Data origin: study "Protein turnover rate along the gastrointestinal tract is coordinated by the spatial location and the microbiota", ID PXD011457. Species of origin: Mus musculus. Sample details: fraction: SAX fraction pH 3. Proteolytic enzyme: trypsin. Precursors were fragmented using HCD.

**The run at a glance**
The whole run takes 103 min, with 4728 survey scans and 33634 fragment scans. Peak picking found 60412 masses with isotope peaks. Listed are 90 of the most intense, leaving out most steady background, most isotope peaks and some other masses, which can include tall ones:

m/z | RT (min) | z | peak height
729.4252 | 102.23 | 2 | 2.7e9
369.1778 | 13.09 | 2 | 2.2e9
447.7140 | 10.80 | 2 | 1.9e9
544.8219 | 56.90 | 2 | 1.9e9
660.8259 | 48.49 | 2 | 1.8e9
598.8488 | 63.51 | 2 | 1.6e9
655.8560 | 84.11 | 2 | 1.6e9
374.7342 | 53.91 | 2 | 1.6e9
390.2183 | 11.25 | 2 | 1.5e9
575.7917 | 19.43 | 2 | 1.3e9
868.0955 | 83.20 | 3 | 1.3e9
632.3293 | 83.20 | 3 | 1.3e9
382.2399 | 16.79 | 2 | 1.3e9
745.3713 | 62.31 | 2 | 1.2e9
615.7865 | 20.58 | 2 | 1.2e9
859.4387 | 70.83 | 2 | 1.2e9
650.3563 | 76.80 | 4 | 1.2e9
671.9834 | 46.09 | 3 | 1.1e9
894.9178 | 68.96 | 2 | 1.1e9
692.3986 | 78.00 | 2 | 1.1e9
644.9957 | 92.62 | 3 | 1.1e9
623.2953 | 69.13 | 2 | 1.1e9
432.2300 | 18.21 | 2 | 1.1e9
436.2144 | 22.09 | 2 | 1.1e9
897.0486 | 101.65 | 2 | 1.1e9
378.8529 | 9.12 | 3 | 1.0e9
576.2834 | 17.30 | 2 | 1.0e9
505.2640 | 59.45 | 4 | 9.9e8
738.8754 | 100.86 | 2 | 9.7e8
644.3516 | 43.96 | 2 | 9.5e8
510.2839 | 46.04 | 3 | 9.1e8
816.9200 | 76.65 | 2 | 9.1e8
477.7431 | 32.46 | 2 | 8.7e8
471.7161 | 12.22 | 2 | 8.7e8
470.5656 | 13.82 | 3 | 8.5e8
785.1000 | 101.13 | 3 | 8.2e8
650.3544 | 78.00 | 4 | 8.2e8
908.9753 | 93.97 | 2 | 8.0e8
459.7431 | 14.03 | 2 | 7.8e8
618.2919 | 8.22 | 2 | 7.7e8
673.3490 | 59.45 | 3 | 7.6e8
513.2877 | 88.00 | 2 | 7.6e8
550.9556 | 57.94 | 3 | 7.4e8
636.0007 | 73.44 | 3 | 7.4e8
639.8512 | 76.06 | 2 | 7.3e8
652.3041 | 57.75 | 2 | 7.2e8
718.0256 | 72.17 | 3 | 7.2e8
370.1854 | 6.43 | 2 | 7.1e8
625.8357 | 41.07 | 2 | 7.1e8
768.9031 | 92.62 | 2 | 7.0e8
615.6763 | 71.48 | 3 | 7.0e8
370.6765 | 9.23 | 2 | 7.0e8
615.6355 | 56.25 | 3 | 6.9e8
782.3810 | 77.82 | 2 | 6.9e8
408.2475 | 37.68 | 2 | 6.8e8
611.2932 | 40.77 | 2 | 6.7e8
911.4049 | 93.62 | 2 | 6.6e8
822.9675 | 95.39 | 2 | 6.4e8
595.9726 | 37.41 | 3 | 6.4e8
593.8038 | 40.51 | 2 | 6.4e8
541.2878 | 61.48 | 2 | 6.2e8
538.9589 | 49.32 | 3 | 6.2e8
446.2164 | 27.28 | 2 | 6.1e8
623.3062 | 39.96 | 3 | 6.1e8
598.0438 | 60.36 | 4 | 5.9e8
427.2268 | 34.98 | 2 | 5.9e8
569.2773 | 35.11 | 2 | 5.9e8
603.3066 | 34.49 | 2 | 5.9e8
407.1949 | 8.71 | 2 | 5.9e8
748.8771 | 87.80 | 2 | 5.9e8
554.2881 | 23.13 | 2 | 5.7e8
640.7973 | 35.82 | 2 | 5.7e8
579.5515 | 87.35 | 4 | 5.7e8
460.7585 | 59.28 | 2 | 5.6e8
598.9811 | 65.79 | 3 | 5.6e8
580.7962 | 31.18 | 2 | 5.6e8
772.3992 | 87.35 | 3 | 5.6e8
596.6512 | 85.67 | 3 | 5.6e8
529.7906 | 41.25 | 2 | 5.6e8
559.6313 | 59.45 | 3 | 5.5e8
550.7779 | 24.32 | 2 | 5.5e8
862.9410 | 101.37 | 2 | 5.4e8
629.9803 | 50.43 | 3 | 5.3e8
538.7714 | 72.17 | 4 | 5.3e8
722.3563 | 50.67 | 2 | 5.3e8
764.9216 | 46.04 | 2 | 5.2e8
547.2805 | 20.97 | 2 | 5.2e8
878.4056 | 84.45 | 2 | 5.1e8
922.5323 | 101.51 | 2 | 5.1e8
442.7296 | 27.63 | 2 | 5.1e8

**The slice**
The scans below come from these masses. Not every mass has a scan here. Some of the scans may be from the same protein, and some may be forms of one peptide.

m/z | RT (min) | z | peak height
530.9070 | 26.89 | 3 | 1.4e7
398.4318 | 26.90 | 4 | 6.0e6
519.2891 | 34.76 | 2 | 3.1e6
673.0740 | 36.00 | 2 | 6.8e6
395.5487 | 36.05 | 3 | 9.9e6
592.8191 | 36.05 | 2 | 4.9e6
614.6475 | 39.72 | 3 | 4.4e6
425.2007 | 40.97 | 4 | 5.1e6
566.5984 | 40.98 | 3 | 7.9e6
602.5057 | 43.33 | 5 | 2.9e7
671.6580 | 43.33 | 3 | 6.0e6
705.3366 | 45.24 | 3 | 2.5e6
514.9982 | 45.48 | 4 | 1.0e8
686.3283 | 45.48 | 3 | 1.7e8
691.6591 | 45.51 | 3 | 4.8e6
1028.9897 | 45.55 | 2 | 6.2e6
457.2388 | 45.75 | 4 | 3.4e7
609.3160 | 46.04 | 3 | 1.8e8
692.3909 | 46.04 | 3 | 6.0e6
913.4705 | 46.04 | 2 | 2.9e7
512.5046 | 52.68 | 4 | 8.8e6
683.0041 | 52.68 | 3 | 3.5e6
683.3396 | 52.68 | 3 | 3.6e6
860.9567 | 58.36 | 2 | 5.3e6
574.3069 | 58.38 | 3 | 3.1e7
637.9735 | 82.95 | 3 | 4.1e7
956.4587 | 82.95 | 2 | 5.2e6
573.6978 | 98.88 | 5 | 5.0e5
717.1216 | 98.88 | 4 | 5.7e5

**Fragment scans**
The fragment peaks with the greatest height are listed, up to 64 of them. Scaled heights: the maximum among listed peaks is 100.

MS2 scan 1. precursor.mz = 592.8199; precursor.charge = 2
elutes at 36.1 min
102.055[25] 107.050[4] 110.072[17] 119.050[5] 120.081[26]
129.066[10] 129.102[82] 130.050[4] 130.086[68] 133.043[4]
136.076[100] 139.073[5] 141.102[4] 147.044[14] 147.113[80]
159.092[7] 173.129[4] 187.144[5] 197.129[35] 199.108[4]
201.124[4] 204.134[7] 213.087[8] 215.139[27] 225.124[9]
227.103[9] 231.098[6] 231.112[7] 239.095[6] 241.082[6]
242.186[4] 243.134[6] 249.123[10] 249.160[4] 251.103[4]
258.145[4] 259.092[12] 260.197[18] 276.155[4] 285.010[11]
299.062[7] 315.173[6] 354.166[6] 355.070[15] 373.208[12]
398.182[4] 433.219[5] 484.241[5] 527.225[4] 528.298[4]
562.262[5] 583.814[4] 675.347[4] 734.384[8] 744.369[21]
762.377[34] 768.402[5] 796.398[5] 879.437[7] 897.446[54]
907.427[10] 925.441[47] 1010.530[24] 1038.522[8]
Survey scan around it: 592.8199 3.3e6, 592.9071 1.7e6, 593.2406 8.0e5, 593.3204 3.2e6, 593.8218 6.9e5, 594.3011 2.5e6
Interpreted peaks:
  147.113 y1
  260.197 y2
  528.298 y8(2+)
  433.219 b3
  562.262 b4
  675.347 b5
  762.377 b6
  925.441 b7
  1038.522 b8
  129.102 y1-H2O
  130.086 y1-NH3
  242.186 y2-H2O
  744.369 b6-H2O
  907.427 b7-H2O
  102.055 a1
  249.123 a2
  734.384 a6
  897.446 a7
  1010.530 a8
  583.814 precursor-H2O(2+)
  173.129 internal-IS-CO
  201.124 internal-IS
  215.139 internal-EI-CO
  225.124 internal-EI-H2O
  243.134 internal-EI
  251.103 internal-SY
  120.081 Imm-F
  136.076 Imm-Y
Best hit: EFREISYLK
Probability: 0.99

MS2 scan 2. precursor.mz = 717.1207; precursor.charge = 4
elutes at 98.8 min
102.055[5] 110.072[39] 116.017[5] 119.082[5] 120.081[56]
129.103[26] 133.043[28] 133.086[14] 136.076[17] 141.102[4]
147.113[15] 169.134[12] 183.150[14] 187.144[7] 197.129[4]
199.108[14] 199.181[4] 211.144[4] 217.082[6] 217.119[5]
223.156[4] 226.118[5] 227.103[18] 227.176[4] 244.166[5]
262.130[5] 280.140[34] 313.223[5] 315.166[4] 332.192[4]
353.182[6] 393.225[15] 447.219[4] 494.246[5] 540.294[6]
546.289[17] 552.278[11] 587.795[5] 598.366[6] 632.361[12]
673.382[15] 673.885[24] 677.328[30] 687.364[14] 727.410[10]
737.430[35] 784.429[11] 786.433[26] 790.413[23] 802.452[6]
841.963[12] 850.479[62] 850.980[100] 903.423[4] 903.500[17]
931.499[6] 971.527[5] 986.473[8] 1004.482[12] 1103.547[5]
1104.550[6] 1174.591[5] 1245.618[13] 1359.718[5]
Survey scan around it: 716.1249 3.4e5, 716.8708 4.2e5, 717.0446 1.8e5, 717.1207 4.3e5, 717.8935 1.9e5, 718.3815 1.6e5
Interpreted peaks:
  147.113 y1
  632.361 y11(2+)
  737.430 y13(2+)
  850.479 y15(2+)
  280.140 b3
  393.225 b4
  540.294 b5
  687.364 b6
  1004.482 b9
  129.103 y1-H2O
  313.223 y3-H2O
  841.963 y15-NH3(2+)
  262.130 b3-H2O
  986.473 b9-H2O
  102.055 Imm-E
  110.072 Imm-H
  120.081 Imm-F
  133.043 Imm-C(cam)
  850.980 y15(2+) 13C
Best hit: AAHIFFTDTC(+57.02)PEPLFSELGRSRLAK with an M+2 precursor
Probability: 0.90

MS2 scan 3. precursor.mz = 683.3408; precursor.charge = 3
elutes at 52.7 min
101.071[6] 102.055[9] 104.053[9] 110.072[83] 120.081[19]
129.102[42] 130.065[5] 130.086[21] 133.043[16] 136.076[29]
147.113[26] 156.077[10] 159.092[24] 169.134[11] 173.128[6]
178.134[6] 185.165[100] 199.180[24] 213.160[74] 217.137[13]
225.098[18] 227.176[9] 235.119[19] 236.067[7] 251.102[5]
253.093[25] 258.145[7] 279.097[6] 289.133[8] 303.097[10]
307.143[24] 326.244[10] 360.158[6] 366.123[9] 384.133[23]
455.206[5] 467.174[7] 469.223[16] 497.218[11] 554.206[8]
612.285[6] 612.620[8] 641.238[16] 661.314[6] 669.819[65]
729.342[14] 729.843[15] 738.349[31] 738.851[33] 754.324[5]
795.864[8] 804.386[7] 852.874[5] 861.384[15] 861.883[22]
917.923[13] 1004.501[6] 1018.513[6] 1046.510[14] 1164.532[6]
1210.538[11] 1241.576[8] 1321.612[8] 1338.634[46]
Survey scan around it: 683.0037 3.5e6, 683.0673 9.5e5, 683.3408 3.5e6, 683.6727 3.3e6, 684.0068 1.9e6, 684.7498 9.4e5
Interpreted peaks:
  147.113 y1
  307.143 y2
  467.174 y3
  554.206 y4
  641.238 y5
  754.324 y6
  1241.576 y10
  1338.634 y11
  669.819 y11(2+)
  738.349 y12(2+)
  795.864 y13(2+)
  861.384 y14(2+)
  917.923 y15(2+)
  213.160 b2
  326.244 b3
  129.102 y1-H2O
  130.086 y1-NH3
  289.133 y2-H2O
  612.285 y10-H2O(2+)
  1321.612 y11-NH3
  729.342 y12-H2O(2+)
  729.843 y12-NH3(2+)
  852.874 y14-NH3(2+)
  185.165 a2
  199.180 internal-LI-CO
  225.098 internal-DH-CO
  227.176 internal-LI
  235.119 internal-HP
  253.093 internal-DH
  360.158 internal-IMD
  384.133 internal-MDH
  497.218 internal-IMDH
  104.053 Imm-M
  110.072 Imm-H
  133.043 Imm-C(cam)
  738.851 y12(2+) 13C
  861.883 y14(2+) 13C
Best hit: VLIMDHPSMRILSSC(+57.02)C(+57.02)K with an M+1 precursor
Probability: 0.99

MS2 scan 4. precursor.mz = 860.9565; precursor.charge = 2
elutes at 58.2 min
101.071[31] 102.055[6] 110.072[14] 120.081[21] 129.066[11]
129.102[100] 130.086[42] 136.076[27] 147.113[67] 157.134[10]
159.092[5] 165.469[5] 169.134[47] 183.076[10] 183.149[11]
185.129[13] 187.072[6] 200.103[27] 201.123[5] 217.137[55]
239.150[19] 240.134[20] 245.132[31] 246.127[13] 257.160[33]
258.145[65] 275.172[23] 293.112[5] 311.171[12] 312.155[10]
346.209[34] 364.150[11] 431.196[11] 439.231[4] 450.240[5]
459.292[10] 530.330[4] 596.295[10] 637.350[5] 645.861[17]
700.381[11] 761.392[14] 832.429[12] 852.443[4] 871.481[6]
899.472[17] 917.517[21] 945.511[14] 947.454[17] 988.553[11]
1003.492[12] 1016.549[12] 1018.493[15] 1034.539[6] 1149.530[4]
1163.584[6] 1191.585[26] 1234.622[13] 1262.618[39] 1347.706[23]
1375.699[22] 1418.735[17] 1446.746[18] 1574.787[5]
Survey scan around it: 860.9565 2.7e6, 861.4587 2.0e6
Interpreted peaks:
  147.113 y1
  275.172 y2
  346.209 y3
  459.292 y4
  530.330 y5
  645.861 y11(2+)
  245.132 b2
  431.196 b4
  700.381 b6
  899.472 b8
  450.240 b8(2+)
  1191.585 b10
  596.295 b10(2+)
  1262.618 b11
  1375.699 b12
  1446.746 b13
  1574.787 b14
  129.102 y1-H2O
  130.086 y1-NH3
  257.160 y2-H2O
  258.145 y2-NH3
  637.350 y11-NH3(2+)
  217.137 a2
  871.481 a8
  1163.584 a10
  1234.622 a11
  1347.706 a12
  852.443 precursor-NH3(2+)
  157.134 internal-AL-CO
  185.129 internal-AL
  187.072 internal-AD
  200.103 internal-AQ
  293.112 internal-YE
  364.150 internal-YEA
  101.071 Imm-Q
  102.055 Imm-E
  136.076 Imm-Y
Best hit: IMADIRAQYEALAQK
Probability: 0.99

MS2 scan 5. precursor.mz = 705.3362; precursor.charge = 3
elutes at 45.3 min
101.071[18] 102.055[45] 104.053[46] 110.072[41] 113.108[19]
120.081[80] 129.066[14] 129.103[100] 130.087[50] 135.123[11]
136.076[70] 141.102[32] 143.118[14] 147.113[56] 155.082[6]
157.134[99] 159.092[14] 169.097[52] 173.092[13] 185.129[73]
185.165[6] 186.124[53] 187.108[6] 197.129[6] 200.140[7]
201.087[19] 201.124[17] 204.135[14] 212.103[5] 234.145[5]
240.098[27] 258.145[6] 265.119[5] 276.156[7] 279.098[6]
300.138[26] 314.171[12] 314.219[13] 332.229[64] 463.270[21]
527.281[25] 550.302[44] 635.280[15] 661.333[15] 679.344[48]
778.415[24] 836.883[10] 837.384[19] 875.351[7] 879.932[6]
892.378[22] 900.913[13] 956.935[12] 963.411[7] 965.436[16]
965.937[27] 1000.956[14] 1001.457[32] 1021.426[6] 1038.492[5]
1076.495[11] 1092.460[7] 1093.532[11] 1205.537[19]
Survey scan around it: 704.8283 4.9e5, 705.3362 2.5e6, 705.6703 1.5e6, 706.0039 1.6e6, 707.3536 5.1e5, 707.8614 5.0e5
Interpreted peaks:
  147.113 y1
  332.229 y2
  463.270 y3
  550.302 y4
  679.344 y5
  778.415 y6
  1038.492 y8
  836.883 y13(2+)
  900.913 y14(2+)
  965.436 y15(2+)
  1000.956 y16(2+)
  185.129 b2
  314.171 b3
  1076.495 b9
  1205.537 b10
  129.103 y1-H2O
  130.087 y1-NH3
  314.219 y2-H2O
  661.333 y5-H2O
  157.134 a2
  173.092 internal-AE-CO
  201.087 internal-AE
  279.098 internal-YD
  101.071 Imm-Q
  102.055 Imm-E
  104.053 Imm-M
  136.076 Imm-Y
  837.384 y13(2+) 13C
  965.937 y15(2+) 13C
  1001.457 y16(2+) 13C
Best hit: LAEQAERYDEMVESMK(+57.02)K
Probability: 0.70

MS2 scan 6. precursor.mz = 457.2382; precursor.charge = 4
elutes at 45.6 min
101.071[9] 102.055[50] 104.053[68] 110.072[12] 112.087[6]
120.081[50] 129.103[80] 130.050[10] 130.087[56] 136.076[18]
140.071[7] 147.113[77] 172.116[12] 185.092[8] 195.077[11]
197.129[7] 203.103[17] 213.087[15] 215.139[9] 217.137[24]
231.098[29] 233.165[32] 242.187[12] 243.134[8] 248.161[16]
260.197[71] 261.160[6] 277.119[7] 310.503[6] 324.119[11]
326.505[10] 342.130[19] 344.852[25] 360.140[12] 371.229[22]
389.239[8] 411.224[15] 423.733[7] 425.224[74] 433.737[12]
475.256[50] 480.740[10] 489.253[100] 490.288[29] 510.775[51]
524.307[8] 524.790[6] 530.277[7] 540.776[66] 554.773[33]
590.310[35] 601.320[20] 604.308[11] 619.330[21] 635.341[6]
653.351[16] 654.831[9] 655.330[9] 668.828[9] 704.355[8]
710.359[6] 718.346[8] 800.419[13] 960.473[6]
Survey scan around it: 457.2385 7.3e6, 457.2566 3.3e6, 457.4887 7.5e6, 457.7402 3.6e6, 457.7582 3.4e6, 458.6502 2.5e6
Interpreted peaks:
  147.113 y1
  260.197 y2
  389.239 y3
  490.288 y4
  619.330 y5
  530.277 b4
  425.224 b6(2+)
  489.253 b7(2+)
  326.505 b7(3+)
  554.773 b8(2+)
  604.308 b9(2+)
  668.828 b10(2+)
  129.103 y1-H2O
  130.087 y1-NH3
  242.187 y2-H2O
  371.229 y3-H2O
  601.320 y5-H2O
  704.355 y11-H2O(2+)
  960.473 b7-NH3
  480.740 b7-NH3(2+)
  217.137 a2
  203.103 internal-ET-CO
  213.087 internal-ET-H2O
  215.139 internal-EL-CO
  231.098 internal-ET
  243.134 internal-EL
  342.130 internal-ETE-H2O
  360.140 internal-ETE
  101.071 Imm-Q
  102.055 Imm-E
  104.053 Imm-M
  112.087 Imm-R-NH3
  136.076 Imm-Y
Best hit: MIREYRQMVETELK
Probability: 0.99

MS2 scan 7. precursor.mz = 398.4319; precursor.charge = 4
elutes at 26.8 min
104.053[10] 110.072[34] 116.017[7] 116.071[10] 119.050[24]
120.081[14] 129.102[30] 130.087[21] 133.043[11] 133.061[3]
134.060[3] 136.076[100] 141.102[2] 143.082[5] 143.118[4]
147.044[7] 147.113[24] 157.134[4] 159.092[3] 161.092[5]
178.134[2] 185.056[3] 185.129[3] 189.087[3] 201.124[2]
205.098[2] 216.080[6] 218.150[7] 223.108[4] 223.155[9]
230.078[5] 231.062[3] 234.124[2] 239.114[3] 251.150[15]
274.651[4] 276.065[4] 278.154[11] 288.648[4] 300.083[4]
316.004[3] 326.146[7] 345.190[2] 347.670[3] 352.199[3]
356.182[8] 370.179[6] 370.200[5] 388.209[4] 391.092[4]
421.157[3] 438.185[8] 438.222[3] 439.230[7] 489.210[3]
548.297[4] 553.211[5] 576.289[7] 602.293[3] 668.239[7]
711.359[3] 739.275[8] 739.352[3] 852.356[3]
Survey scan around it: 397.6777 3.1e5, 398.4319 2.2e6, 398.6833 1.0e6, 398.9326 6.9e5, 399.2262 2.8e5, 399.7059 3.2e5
Interpreted peaks:
  147.113 y1
  278.154 y2
  438.185 y3
  553.211 y4
  668.239 y5
  739.275 y6
  852.356 y7
  489.210 b4
  602.293 b5
  739.352 b6
  370.179 b6(2+)
  129.102 y1-H2O
  130.087 y1-NH3
  421.157 y3-NH3
  223.108 a2
  711.359 a6
  157.134 internal-LA-CO
  161.092 internal-ST-CO
  185.129 internal-LA
  189.087 internal-ST
  223.155 internal-HL-CO
  231.062 internal-DD
  239.114 internal-TH
  251.150 internal-HL
  276.065 internal-DC(+57.02)
  326.146 internal-STH
  352.199 internal-THL
  388.209 internal-HLH
  391.092 internal-DDC(+57.02)
  439.230 internal-STHL
  104.053 Imm-M
  110.072 Imm-H
  133.043 Imm-C(cam)
  136.076 Imm-Y
Best hit: YSTHLHLADDC(+57.02)MK
Probability: 0.99

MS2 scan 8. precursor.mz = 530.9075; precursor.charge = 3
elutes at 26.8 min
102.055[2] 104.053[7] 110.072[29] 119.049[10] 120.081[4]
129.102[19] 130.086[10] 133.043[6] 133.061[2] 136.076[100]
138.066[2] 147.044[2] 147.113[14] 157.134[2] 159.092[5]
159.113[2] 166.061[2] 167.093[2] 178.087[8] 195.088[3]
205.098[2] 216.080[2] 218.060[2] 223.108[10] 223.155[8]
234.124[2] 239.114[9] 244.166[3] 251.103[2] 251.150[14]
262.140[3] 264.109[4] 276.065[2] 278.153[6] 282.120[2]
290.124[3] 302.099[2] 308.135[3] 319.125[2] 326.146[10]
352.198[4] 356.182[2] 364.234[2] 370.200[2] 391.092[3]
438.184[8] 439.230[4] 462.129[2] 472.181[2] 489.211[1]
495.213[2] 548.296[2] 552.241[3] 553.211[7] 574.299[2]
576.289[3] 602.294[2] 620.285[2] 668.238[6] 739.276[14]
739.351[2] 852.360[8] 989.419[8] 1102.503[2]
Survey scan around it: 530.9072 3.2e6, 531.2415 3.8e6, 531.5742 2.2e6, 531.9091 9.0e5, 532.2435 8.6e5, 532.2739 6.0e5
Same neutral mass as scan 7, in a different charge state and at about the same time. The peaks in common include that scan's b6, y1, y2, y3, y4, y5, y6 and y7.
Interpreted peaks:
  147.113 y1
  278.153 y2
  438.184 y3
  553.211 y4
  668.238 y5
  739.276 y6
  852.360 y7
  989.419 y8
  495.213 y8(2+)
  1102.503 y9
  620.285 y10(2+)
  251.103 b2
  489.211 b4
  602.294 b5
  739.351 b6
  129.102 y1-H2O
  130.086 y1-NH3
  223.108 a2
  574.299 a5
  223.155 internal-HL-CO
  239.114 internal-TH
  251.150 internal-HL
  276.065 internal-DC(+57.02)
  302.099 internal-ADD
  308.135 internal-STH-H2O
  326.146 internal-STH
  352.198 internal-THL
  364.234 internal-LHL
  391.092 internal-DDC(+57.02)
  439.230 internal-STHL
  462.129 internal-ADDC(+57.02)
  104.053 Imm-M
  110.072 Imm-H
  133.043 Imm-C(cam)
  136.076 Imm-Y
Best hit: YSTHLHLADDC(+57.02)MK
Probability: 0.99

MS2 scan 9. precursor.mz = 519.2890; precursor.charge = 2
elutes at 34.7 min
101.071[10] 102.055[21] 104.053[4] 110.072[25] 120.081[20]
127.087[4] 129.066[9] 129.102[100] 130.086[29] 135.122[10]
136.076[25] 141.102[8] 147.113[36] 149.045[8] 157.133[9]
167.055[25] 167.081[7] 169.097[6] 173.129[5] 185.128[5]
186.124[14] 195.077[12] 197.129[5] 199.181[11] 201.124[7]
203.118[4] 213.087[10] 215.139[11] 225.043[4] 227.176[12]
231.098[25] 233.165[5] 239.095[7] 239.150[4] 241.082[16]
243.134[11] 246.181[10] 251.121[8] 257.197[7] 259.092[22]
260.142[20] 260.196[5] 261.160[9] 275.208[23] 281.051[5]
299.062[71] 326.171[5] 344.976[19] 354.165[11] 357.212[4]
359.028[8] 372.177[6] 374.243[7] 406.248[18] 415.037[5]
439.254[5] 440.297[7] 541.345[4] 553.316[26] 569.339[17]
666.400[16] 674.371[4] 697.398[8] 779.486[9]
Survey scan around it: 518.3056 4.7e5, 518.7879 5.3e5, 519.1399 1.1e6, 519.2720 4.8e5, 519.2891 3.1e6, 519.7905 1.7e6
Interpreted peaks:
  147.113 y1
  275.208 y2
  406.248 y3
  553.316 y4
  666.400 y5
  779.486 y6
  259.092 b2
  372.177 b3
  129.102 y1-H2O
  130.086 y1-NH3
  257.197 y2-H2O
  241.082 b2-H2O
  354.165 b3-H2O
  102.055 a1
  231.098 a2
  374.243 internal-LLF
  104.053 Imm-M
  120.081 Imm-F
Best hit: EELLFMKK
Probability: 0.99

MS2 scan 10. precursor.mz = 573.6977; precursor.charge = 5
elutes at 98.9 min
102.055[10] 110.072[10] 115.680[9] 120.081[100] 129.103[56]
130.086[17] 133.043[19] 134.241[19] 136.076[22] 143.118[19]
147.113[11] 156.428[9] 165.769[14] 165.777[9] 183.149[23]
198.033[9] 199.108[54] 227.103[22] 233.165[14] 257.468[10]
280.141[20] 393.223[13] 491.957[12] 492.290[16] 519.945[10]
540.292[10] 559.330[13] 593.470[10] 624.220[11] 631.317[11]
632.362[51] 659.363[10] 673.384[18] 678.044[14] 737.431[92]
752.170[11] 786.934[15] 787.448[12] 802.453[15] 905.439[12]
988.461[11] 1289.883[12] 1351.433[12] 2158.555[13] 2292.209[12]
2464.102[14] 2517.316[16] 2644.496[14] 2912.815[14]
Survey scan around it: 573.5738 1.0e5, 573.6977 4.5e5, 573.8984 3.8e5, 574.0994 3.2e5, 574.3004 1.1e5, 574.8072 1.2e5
Interpreted peaks:
  147.113 y1
  632.362 y11(2+)
  737.431 y13(2+)
  491.957 y13(3+)
  280.141 b3
  393.223 b4
  540.292 b5
  129.103 y1-H2O
  130.086 y1-NH3
  102.055 Imm-E
  110.072 Imm-H
  120.081 Imm-F
  133.043 Imm-C(cam)
  492.290 y13(3+) 13C
Best hit: AAHIFFTDTC(+57.02)PEPLFSELGRSRLAK with an M+1 precursor
Probability: 0.90

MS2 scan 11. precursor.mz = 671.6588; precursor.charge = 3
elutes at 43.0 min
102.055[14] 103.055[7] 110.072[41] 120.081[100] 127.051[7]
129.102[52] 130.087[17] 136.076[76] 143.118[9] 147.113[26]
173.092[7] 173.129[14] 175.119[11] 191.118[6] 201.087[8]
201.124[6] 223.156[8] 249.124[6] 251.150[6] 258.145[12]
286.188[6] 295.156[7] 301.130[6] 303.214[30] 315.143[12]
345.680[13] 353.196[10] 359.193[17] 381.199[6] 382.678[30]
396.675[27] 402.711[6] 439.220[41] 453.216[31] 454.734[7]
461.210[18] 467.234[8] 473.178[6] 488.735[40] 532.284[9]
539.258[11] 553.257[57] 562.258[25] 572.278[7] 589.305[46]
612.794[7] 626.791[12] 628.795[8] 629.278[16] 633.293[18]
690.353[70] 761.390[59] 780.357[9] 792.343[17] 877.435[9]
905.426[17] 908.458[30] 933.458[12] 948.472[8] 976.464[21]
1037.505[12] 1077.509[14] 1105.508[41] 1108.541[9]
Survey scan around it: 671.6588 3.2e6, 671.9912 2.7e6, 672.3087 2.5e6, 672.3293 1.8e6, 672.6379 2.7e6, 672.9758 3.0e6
Interpreted peaks:
  147.113 y1
  303.214 y2
  532.284 y4
  589.305 y5
  295.156 y5(2+)
  690.353 y6
  345.680 y6(2+)
  761.390 y7
  381.199 y7(2+)
  908.458 y8
  454.734 y8(2+)
  1037.505 y9
  1108.541 y10
  473.178 b4
  629.278 b5
  315.143 b5(2+)
  792.343 b6
  396.675 b6(2+)
  905.426 b7
  453.216 b7(2+)
  976.464 b8
  488.735 b8(2+)
  1105.508 b9
  553.257 b9(2+)
  626.791 b10(2+)
  129.102 y1-H2O
  130.087 y1-NH3
  286.188 y2-NH3
  572.278 y5-NH3
  877.435 a7
  948.472 a8
  1077.509 a9
  173.092 internal-AT
  201.087 internal-AE
  301.130 internal-YH
  102.055 Imm-E
  110.072 Imm-H
  120.081 Imm-F
  136.076 Imm-Y
Best hit: GDYHRYLAEFATGNDRK
Probability: 0.99

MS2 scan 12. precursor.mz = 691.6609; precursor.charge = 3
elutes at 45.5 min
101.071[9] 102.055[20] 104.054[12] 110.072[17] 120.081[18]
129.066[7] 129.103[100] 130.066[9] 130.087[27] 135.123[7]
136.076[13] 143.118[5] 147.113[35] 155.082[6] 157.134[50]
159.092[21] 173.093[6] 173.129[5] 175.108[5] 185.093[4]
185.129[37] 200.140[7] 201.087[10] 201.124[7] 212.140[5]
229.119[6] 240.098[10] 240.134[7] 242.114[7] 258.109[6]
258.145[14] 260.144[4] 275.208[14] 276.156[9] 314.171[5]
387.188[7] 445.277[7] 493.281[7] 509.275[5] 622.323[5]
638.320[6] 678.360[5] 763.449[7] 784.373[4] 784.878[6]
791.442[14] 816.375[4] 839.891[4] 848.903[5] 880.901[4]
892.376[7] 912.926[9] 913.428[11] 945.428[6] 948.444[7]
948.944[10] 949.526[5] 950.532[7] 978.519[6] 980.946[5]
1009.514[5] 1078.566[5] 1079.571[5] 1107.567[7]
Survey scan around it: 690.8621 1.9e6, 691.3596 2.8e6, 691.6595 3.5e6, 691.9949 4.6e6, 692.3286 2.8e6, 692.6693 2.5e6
Interpreted peaks:
  147.113 y1
  275.208 y2
  493.281 y4
  622.323 y5
  816.375 y13(2+)
  185.129 b2
  314.171 b3
  129.103 y1-H2O
  130.087 y1-NH3
  784.373 y13-CH4SO(2+)
  157.134 a2
  101.071 Imm-Q
  102.055 Imm-E
  104.054 Imm-M
  136.076 Imm-Y
  784.878 y13-CH4SO(2+) 13C
Best hit: LAEQAERYDEM(+15.99)VESMKK
Probability: 0.70
Not ruled out: LAEQAERYDEMVESM(+15.99)KK [0.15]

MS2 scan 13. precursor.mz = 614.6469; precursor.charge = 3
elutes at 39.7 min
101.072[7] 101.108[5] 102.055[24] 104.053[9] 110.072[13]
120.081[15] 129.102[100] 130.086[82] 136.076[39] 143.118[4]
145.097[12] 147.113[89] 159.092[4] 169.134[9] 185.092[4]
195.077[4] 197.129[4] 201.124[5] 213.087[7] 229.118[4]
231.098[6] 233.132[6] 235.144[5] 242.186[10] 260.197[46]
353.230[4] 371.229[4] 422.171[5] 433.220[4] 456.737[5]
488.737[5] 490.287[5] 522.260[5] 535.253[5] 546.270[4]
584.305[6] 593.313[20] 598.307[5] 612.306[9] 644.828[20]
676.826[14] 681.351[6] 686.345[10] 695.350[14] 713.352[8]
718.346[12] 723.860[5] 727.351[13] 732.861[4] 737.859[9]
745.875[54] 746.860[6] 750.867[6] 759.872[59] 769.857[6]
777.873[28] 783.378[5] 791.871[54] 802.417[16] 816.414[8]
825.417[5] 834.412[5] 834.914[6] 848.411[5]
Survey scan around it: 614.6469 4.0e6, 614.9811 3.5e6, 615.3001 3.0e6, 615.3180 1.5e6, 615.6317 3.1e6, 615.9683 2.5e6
Compared with scan 6, this peptide measures about 16.00 Da heavier. Shared peaks include scan 6's y1, y2 and y4. Moved by the same mass, divided by the ion's charge: that scan's b4 to 546.270, b6(2+) to 433.220, b9(2+) to 612.306, b10(2+) to 676.826.
Interpreted peaks:
  147.113 y1
  260.197 y2
  490.287 y4
  713.352 y11(2+)
  546.270 b4
  433.220 b6(2+)
  612.306 b9(2+)
  676.826 b10(2+)
  727.351 b11(2+)
  791.871 b12(2+)
  848.411 b13(2+)
  129.102 y1-H2O
  130.086 y1-NH3
  242.186 y2-H2O
  371.229 y3-H2O
  197.129 b2-CH4SO
  353.230 b3-CH4SO
  488.737 b7-NH3(2+)
  718.346 b11-H2O(2+)
  233.132 a2
  593.313 precursor-CH4SO(3+)
  201.124 internal-VE-CO
  213.087 internal-ET-H2O
  229.118 internal-VE
  231.098 internal-ET
  101.072 Imm-Q
  101.108 Imm-K
  102.055 Imm-E
  104.053 Imm-M
  136.076 Imm-Y
Best hit: M(+15.99)IREYRQMVETELK
Probability: 0.95

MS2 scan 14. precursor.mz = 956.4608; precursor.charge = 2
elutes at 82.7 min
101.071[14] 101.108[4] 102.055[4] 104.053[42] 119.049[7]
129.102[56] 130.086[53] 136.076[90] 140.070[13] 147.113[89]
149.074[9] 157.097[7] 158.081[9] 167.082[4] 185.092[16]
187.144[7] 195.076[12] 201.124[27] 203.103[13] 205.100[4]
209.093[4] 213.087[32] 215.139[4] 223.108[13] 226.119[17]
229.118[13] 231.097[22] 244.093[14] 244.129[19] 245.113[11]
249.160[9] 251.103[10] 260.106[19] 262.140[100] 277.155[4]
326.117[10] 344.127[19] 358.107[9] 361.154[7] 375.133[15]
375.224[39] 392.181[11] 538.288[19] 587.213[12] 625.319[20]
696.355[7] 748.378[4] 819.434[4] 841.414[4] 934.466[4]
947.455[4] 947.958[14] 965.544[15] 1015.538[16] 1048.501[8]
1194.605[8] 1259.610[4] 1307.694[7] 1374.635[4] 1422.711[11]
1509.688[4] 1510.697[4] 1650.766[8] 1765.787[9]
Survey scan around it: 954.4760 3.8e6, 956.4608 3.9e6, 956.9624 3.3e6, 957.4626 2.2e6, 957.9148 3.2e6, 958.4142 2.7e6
Interpreted peaks:
  147.113 y1
  262.140 y2
  375.224 y3
  538.288 y4
  625.319 y5
  696.355 y6
  965.544 y8
  1194.605 y10
  1307.694 y11
  1422.711 y12
  841.414 y14(2+)
  231.097 b2
  1374.635 b12
  1650.766 b14
  1765.787 b15
  129.102 y1-H2O
  130.086 y1-NH3
  244.129 y2-H2O
  245.113 y2-NH3
  213.087 b2-H2O
  344.127 b3-H2O
  587.213 b5-H2O
  102.055 a1
  203.103 a2
  947.455 precursor-H2O(2+)
  201.124 internal-DL-CO
  223.108 internal-SY-CO
  229.118 internal-DL
  244.093 internal-QD
  249.160 internal-YL-CO
  251.103 internal-SY
  260.106 internal-MQ
  277.155 internal-YL
  361.154 internal-TMQ
  375.133 internal-MQD
  392.181 internal-YLD
  101.071 Imm-Q
  101.108 Imm-K
  104.053 Imm-M
  136.076 Imm-Y
Best hit: ETMQDLNDRLASYLDK
Probability: 0.99

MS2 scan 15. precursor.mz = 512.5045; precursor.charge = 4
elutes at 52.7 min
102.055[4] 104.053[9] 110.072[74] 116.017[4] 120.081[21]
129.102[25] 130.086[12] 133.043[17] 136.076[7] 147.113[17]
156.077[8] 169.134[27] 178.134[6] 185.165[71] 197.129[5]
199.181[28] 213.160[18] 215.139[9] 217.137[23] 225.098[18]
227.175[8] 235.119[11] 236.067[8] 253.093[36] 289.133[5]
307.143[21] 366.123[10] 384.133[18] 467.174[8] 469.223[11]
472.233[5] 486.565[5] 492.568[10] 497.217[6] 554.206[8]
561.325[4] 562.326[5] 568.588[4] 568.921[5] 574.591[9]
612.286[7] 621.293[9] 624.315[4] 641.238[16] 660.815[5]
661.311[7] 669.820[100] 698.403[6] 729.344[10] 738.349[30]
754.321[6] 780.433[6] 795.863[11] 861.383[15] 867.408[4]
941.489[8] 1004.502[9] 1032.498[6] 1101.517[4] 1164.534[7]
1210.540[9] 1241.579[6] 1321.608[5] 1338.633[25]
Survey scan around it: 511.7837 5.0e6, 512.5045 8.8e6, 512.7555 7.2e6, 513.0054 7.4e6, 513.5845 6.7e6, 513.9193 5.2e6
Interpreted peaks:
  147.113 y1
  307.143 y2
  467.174 y3
  554.206 y4
  641.238 y5
  754.321 y6
  867.408 y7
  1241.579 y10
  621.293 y10(2+)
  1338.633 y11
  669.820 y11(2+)
  738.349 y12(2+)
  492.568 y12(3+)
  795.863 y13(2+)
  861.383 y14(2+)
  574.591 y14(3+)
  612.286 y15(3+)
  213.160 b2
  129.102 y1-H2O
  130.086 y1-NH3
  289.133 y2-H2O
  1321.608 y11-NH3
  660.815 y11-H2O(2+)
  661.311 y11-NH3(2+)
  729.344 y12-H2O(2+)
  185.165 a2
  199.181 internal-LI-CO
  225.098 internal-DH-CO
  227.175 internal-LI
  235.119 internal-HP
  253.093 internal-DH
  384.133 internal-MDH
  472.233 internal-PSMR
  497.217 internal-IMDH
  698.403 internal-PSMRIL
  104.053 Imm-M
  110.072 Imm-H
  133.043 Imm-C(cam)
Best hit: VLIMDHPSMRILSSC(+57.02)C(+57.02)K
Probability: 0.99

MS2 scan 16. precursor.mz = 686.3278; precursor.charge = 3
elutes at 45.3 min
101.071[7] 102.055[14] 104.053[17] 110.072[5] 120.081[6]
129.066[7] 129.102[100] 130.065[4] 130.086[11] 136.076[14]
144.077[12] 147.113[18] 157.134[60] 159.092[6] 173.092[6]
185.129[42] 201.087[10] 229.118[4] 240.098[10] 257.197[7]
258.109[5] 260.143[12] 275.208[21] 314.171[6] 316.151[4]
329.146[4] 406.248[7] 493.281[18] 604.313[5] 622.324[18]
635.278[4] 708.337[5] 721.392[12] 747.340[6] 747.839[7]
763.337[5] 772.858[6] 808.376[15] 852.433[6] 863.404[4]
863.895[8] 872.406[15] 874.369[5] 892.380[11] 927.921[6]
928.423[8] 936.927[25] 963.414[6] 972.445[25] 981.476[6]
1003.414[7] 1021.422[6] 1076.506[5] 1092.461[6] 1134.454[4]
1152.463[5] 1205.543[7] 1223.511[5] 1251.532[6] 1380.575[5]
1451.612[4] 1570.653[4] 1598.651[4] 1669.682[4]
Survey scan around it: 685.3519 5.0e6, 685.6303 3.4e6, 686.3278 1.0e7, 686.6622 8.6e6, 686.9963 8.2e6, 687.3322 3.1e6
Interpreted peaks:
  147.113 y1
  275.208 y2
  406.248 y3
  493.281 y4
  622.324 y5
  721.392 y6
  852.433 y7
  981.476 y8
  708.337 y11(2+)
  772.858 y12(2+)
  808.376 y13(2+)
  872.406 y14(2+)
  936.927 y15(2+)
  972.445 y16(2+)
  185.129 b2
  314.171 b3
  1076.506 b9
  1205.543 b10
  129.102 y1-H2O
  130.086 y1-NH3
  257.197 y2-H2O
  604.313 y5-H2O
  863.404 y14-H2O(2+)
  863.895 y14-NH3(2+)
  927.921 y15-H2O(2+)
  928.423 y15-NH3(2+)
  157.134 a2
  173.092 internal-AE-CO
  201.087 internal-AE
  229.118 internal-VE
  240.098 internal-EQ-H2O
  258.109 internal-EQ
  260.143 internal-MK
  316.151 internal-VES
  329.146 internal-AEQ
  101.071 Imm-Q
  102.055 Imm-E
  104.053 Imm-M
  136.076 Imm-Y
Best hit: LAEQAERYDEMVESMKK
Probability: 0.99

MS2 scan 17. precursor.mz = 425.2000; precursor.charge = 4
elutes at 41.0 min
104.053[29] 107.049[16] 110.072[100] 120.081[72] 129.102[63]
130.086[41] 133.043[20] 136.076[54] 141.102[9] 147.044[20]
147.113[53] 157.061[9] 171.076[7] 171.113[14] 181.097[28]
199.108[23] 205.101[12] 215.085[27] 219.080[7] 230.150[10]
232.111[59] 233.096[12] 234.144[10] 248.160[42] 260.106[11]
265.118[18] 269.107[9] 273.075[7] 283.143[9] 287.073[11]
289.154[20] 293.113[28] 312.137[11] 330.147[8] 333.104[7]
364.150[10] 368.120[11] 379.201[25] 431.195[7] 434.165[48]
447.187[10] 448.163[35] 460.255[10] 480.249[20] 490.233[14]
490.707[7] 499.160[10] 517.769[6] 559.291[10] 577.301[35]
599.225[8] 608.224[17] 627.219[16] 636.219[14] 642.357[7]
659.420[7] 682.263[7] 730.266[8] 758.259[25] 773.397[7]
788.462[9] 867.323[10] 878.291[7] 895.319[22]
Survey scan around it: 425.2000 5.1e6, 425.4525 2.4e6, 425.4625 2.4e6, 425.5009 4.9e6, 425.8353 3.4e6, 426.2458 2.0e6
Interpreted peaks:
  147.113 y1
  248.160 y2
  379.201 y3
  480.249 y4
  577.301 y5
  289.154 y5(2+)
  260.106 b2
  627.219 b5
  758.259 b6
  895.319 b7
  448.163 b7(2+)
  129.102 y1-H2O
  130.086 y1-NH3
  230.150 y2-H2O
  181.097 y3-H2O(2+)
  559.291 y5-H2O
  133.043 a1
  232.111 a2
  599.225 a5
  730.266 a6
  867.323 a7
  171.113 internal-PT-CO
  199.108 internal-PT
  205.101 internal-TM-CO
  215.085 internal-TM-H2O
  233.096 internal-TM
  269.107 internal-HM
  312.137 internal-PTM-H2O
  330.147 internal-PTM
  368.120 internal-DDH
  431.195 internal-PTMT
  499.160 internal-DDHM
  104.053 Imm-M
  110.072 Imm-H
Best hit: C(+57.02)VDDHMHLIPTMTK
Probability: 0.99

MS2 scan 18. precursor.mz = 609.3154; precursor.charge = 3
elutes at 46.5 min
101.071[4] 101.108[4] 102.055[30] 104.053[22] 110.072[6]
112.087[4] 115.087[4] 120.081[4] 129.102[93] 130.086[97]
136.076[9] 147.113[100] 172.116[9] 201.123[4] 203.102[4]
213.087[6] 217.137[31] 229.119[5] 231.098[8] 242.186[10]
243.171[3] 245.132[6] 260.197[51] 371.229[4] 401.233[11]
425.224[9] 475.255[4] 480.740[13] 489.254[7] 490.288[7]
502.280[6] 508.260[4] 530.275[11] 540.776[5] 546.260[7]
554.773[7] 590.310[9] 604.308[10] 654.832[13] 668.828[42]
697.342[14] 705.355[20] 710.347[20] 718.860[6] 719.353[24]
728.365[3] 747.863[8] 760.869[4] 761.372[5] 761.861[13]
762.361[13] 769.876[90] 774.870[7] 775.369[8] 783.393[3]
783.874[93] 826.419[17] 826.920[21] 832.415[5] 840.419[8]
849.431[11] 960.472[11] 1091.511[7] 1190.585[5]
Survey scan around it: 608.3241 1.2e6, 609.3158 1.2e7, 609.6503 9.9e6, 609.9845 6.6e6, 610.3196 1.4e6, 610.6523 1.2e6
Same neutral mass as scan 6, in a different charge state. The peaks in common include that scan's b6(2+), b7(2+), b8(2+), b9(2+), b10(2+), y1, y2 and y4.
Interpreted peaks:
  147.113 y1
  260.197 y2
  490.288 y4
  245.132 b2
  401.233 b3
  530.275 b4
  425.224 b6(2+)
  489.254 b7(2+)
  554.773 b8(2+)
  604.308 b9(2+)
  668.828 b10(2+)
  719.353 b11(2+)
  783.874 b12(2+)
  840.419 b13(2+)
  129.102 y1-H2O
  130.086 y1-NH3
  242.186 y2-H2O
  243.171 y2-NH3
  371.229 y3-H2O
  832.415 b6-NH3
  960.472 b7-NH3
  480.740 b7-NH3(2+)
  1091.511 b8-NH3
  546.260 b8-NH3(2+)
  1190.585 b9-NH3
  710.347 b11-H2O(2+)
  774.870 b12-H2O(2+)
  217.137 a2
  502.280 a4
  201.123 internal-VE-CO
  203.102 internal-ET-CO
  213.087 internal-ET-H2O
  229.119 internal-VE
  231.098 internal-ET
  101.071 Imm-Q
  101.108 Imm-K
  102.055 Imm-E
  104.053 Imm-M
  112.087 Imm-R-NH3
  136.076 Imm-Y
  775.369 b12-H2O(2+) 13C
Best hit: MIREYRQMVETELK
Probability: 0.99

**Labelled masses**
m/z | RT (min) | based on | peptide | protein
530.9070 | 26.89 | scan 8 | YSTHLHLADDC(+57.02)MK | Stxbp2
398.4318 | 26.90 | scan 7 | YSTHLHLADDC(+57.02)MK | Stxbp2
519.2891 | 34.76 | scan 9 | EELLFMKK | Krt18 (or a close relative)
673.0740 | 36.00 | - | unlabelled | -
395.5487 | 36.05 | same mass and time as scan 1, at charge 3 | EFREISYLK | Parp1
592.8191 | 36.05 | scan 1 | EFREISYLK | Parp1
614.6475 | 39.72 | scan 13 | M(+15.99)IREYRQMVETELK | Ywhae
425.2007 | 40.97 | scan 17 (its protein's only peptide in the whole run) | C(+57.02)VDDHMHLIPTMTK | Fam136a (rests on one peptide)
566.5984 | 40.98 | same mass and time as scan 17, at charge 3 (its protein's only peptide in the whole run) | C(+57.02)VDDHMHLIPTMTK | Fam136a (rests on one peptide)
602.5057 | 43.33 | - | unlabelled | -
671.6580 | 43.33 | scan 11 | GDYHRYLAEFATGNDRK | Ywhae
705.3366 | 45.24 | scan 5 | LAEQAERYDEMVESMK(+57.02)K (uncertain) | Ywhae, if the peptide is right
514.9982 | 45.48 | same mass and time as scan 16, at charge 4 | LAEQAERYDEMVESMKK | Ywhae
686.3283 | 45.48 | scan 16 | LAEQAERYDEMVESMKK | Ywhae
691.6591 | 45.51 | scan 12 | LAEQAERYDEM(+15.99)VESMKK (site uncertain) | Ywhae
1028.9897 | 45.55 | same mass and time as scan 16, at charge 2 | LAEQAERYDEMVESMKK | Ywhae
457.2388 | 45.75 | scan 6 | MIREYRQMVETELK | Ywhae
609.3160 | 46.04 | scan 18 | MIREYRQMVETELK | Ywhae
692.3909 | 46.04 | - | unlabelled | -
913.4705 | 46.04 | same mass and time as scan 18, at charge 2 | MIREYRQMVETELK | Ywhae
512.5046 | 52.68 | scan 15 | VLIMDHPSMRILSSC(+57.02)C(+57.02)K | Stxbp2
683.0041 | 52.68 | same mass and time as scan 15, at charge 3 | VLIMDHPSMRILSSC(+57.02)C(+57.02)K | Stxbp2
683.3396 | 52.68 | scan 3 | VLIMDHPSMRILSSC(+57.02)C(+57.02)K with an M+1 precursor | Stxbp2
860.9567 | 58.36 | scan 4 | IMADIRAQYEALAQK | Krt18 (or a close relative)
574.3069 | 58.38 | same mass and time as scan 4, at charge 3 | IMADIRAQYEALAQK | Krt18 (or a close relative)
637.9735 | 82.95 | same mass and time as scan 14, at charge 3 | ETMQDLNDRLASYLDK | Krt18 (or a close relative)
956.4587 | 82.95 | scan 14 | ETMQDLNDRLASYLDK | Krt18 (or a close relative)
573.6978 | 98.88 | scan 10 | AAHIFFTDTC(+57.02)PEPLFSELGRSRLAK with an M+1 precursor | Stxbp2
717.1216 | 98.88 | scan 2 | AAHIFFTDTC(+57.02)PEPLFSELGRSRLAK with an M+2 precursor | Stxbp2

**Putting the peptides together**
- Scans 2, 3, 7, 8, 10 and 15: 3 peptides of Syntaxin-binding protein 2 (Stxbp2, Q64324). These scans cover residues 30-46, 101-125 and 343-355 of its 593 residues.
- Scans 4, 9 and 14: 3 peptides of Keratin, type I cytoskeletal 18 (Krt18, P05784). These scans cover residues 74-89, 201-208 and 241-255 of its 423 residues.
- Scans 6, 11, 12, 13, 16 and 18: 3 peptides of 14-3-3 protein epsilon (Ywhae, P62259). These scans cover residues 13-29, 81-94 and 126-142 of its 255 residues. Scan 5 may belong here too.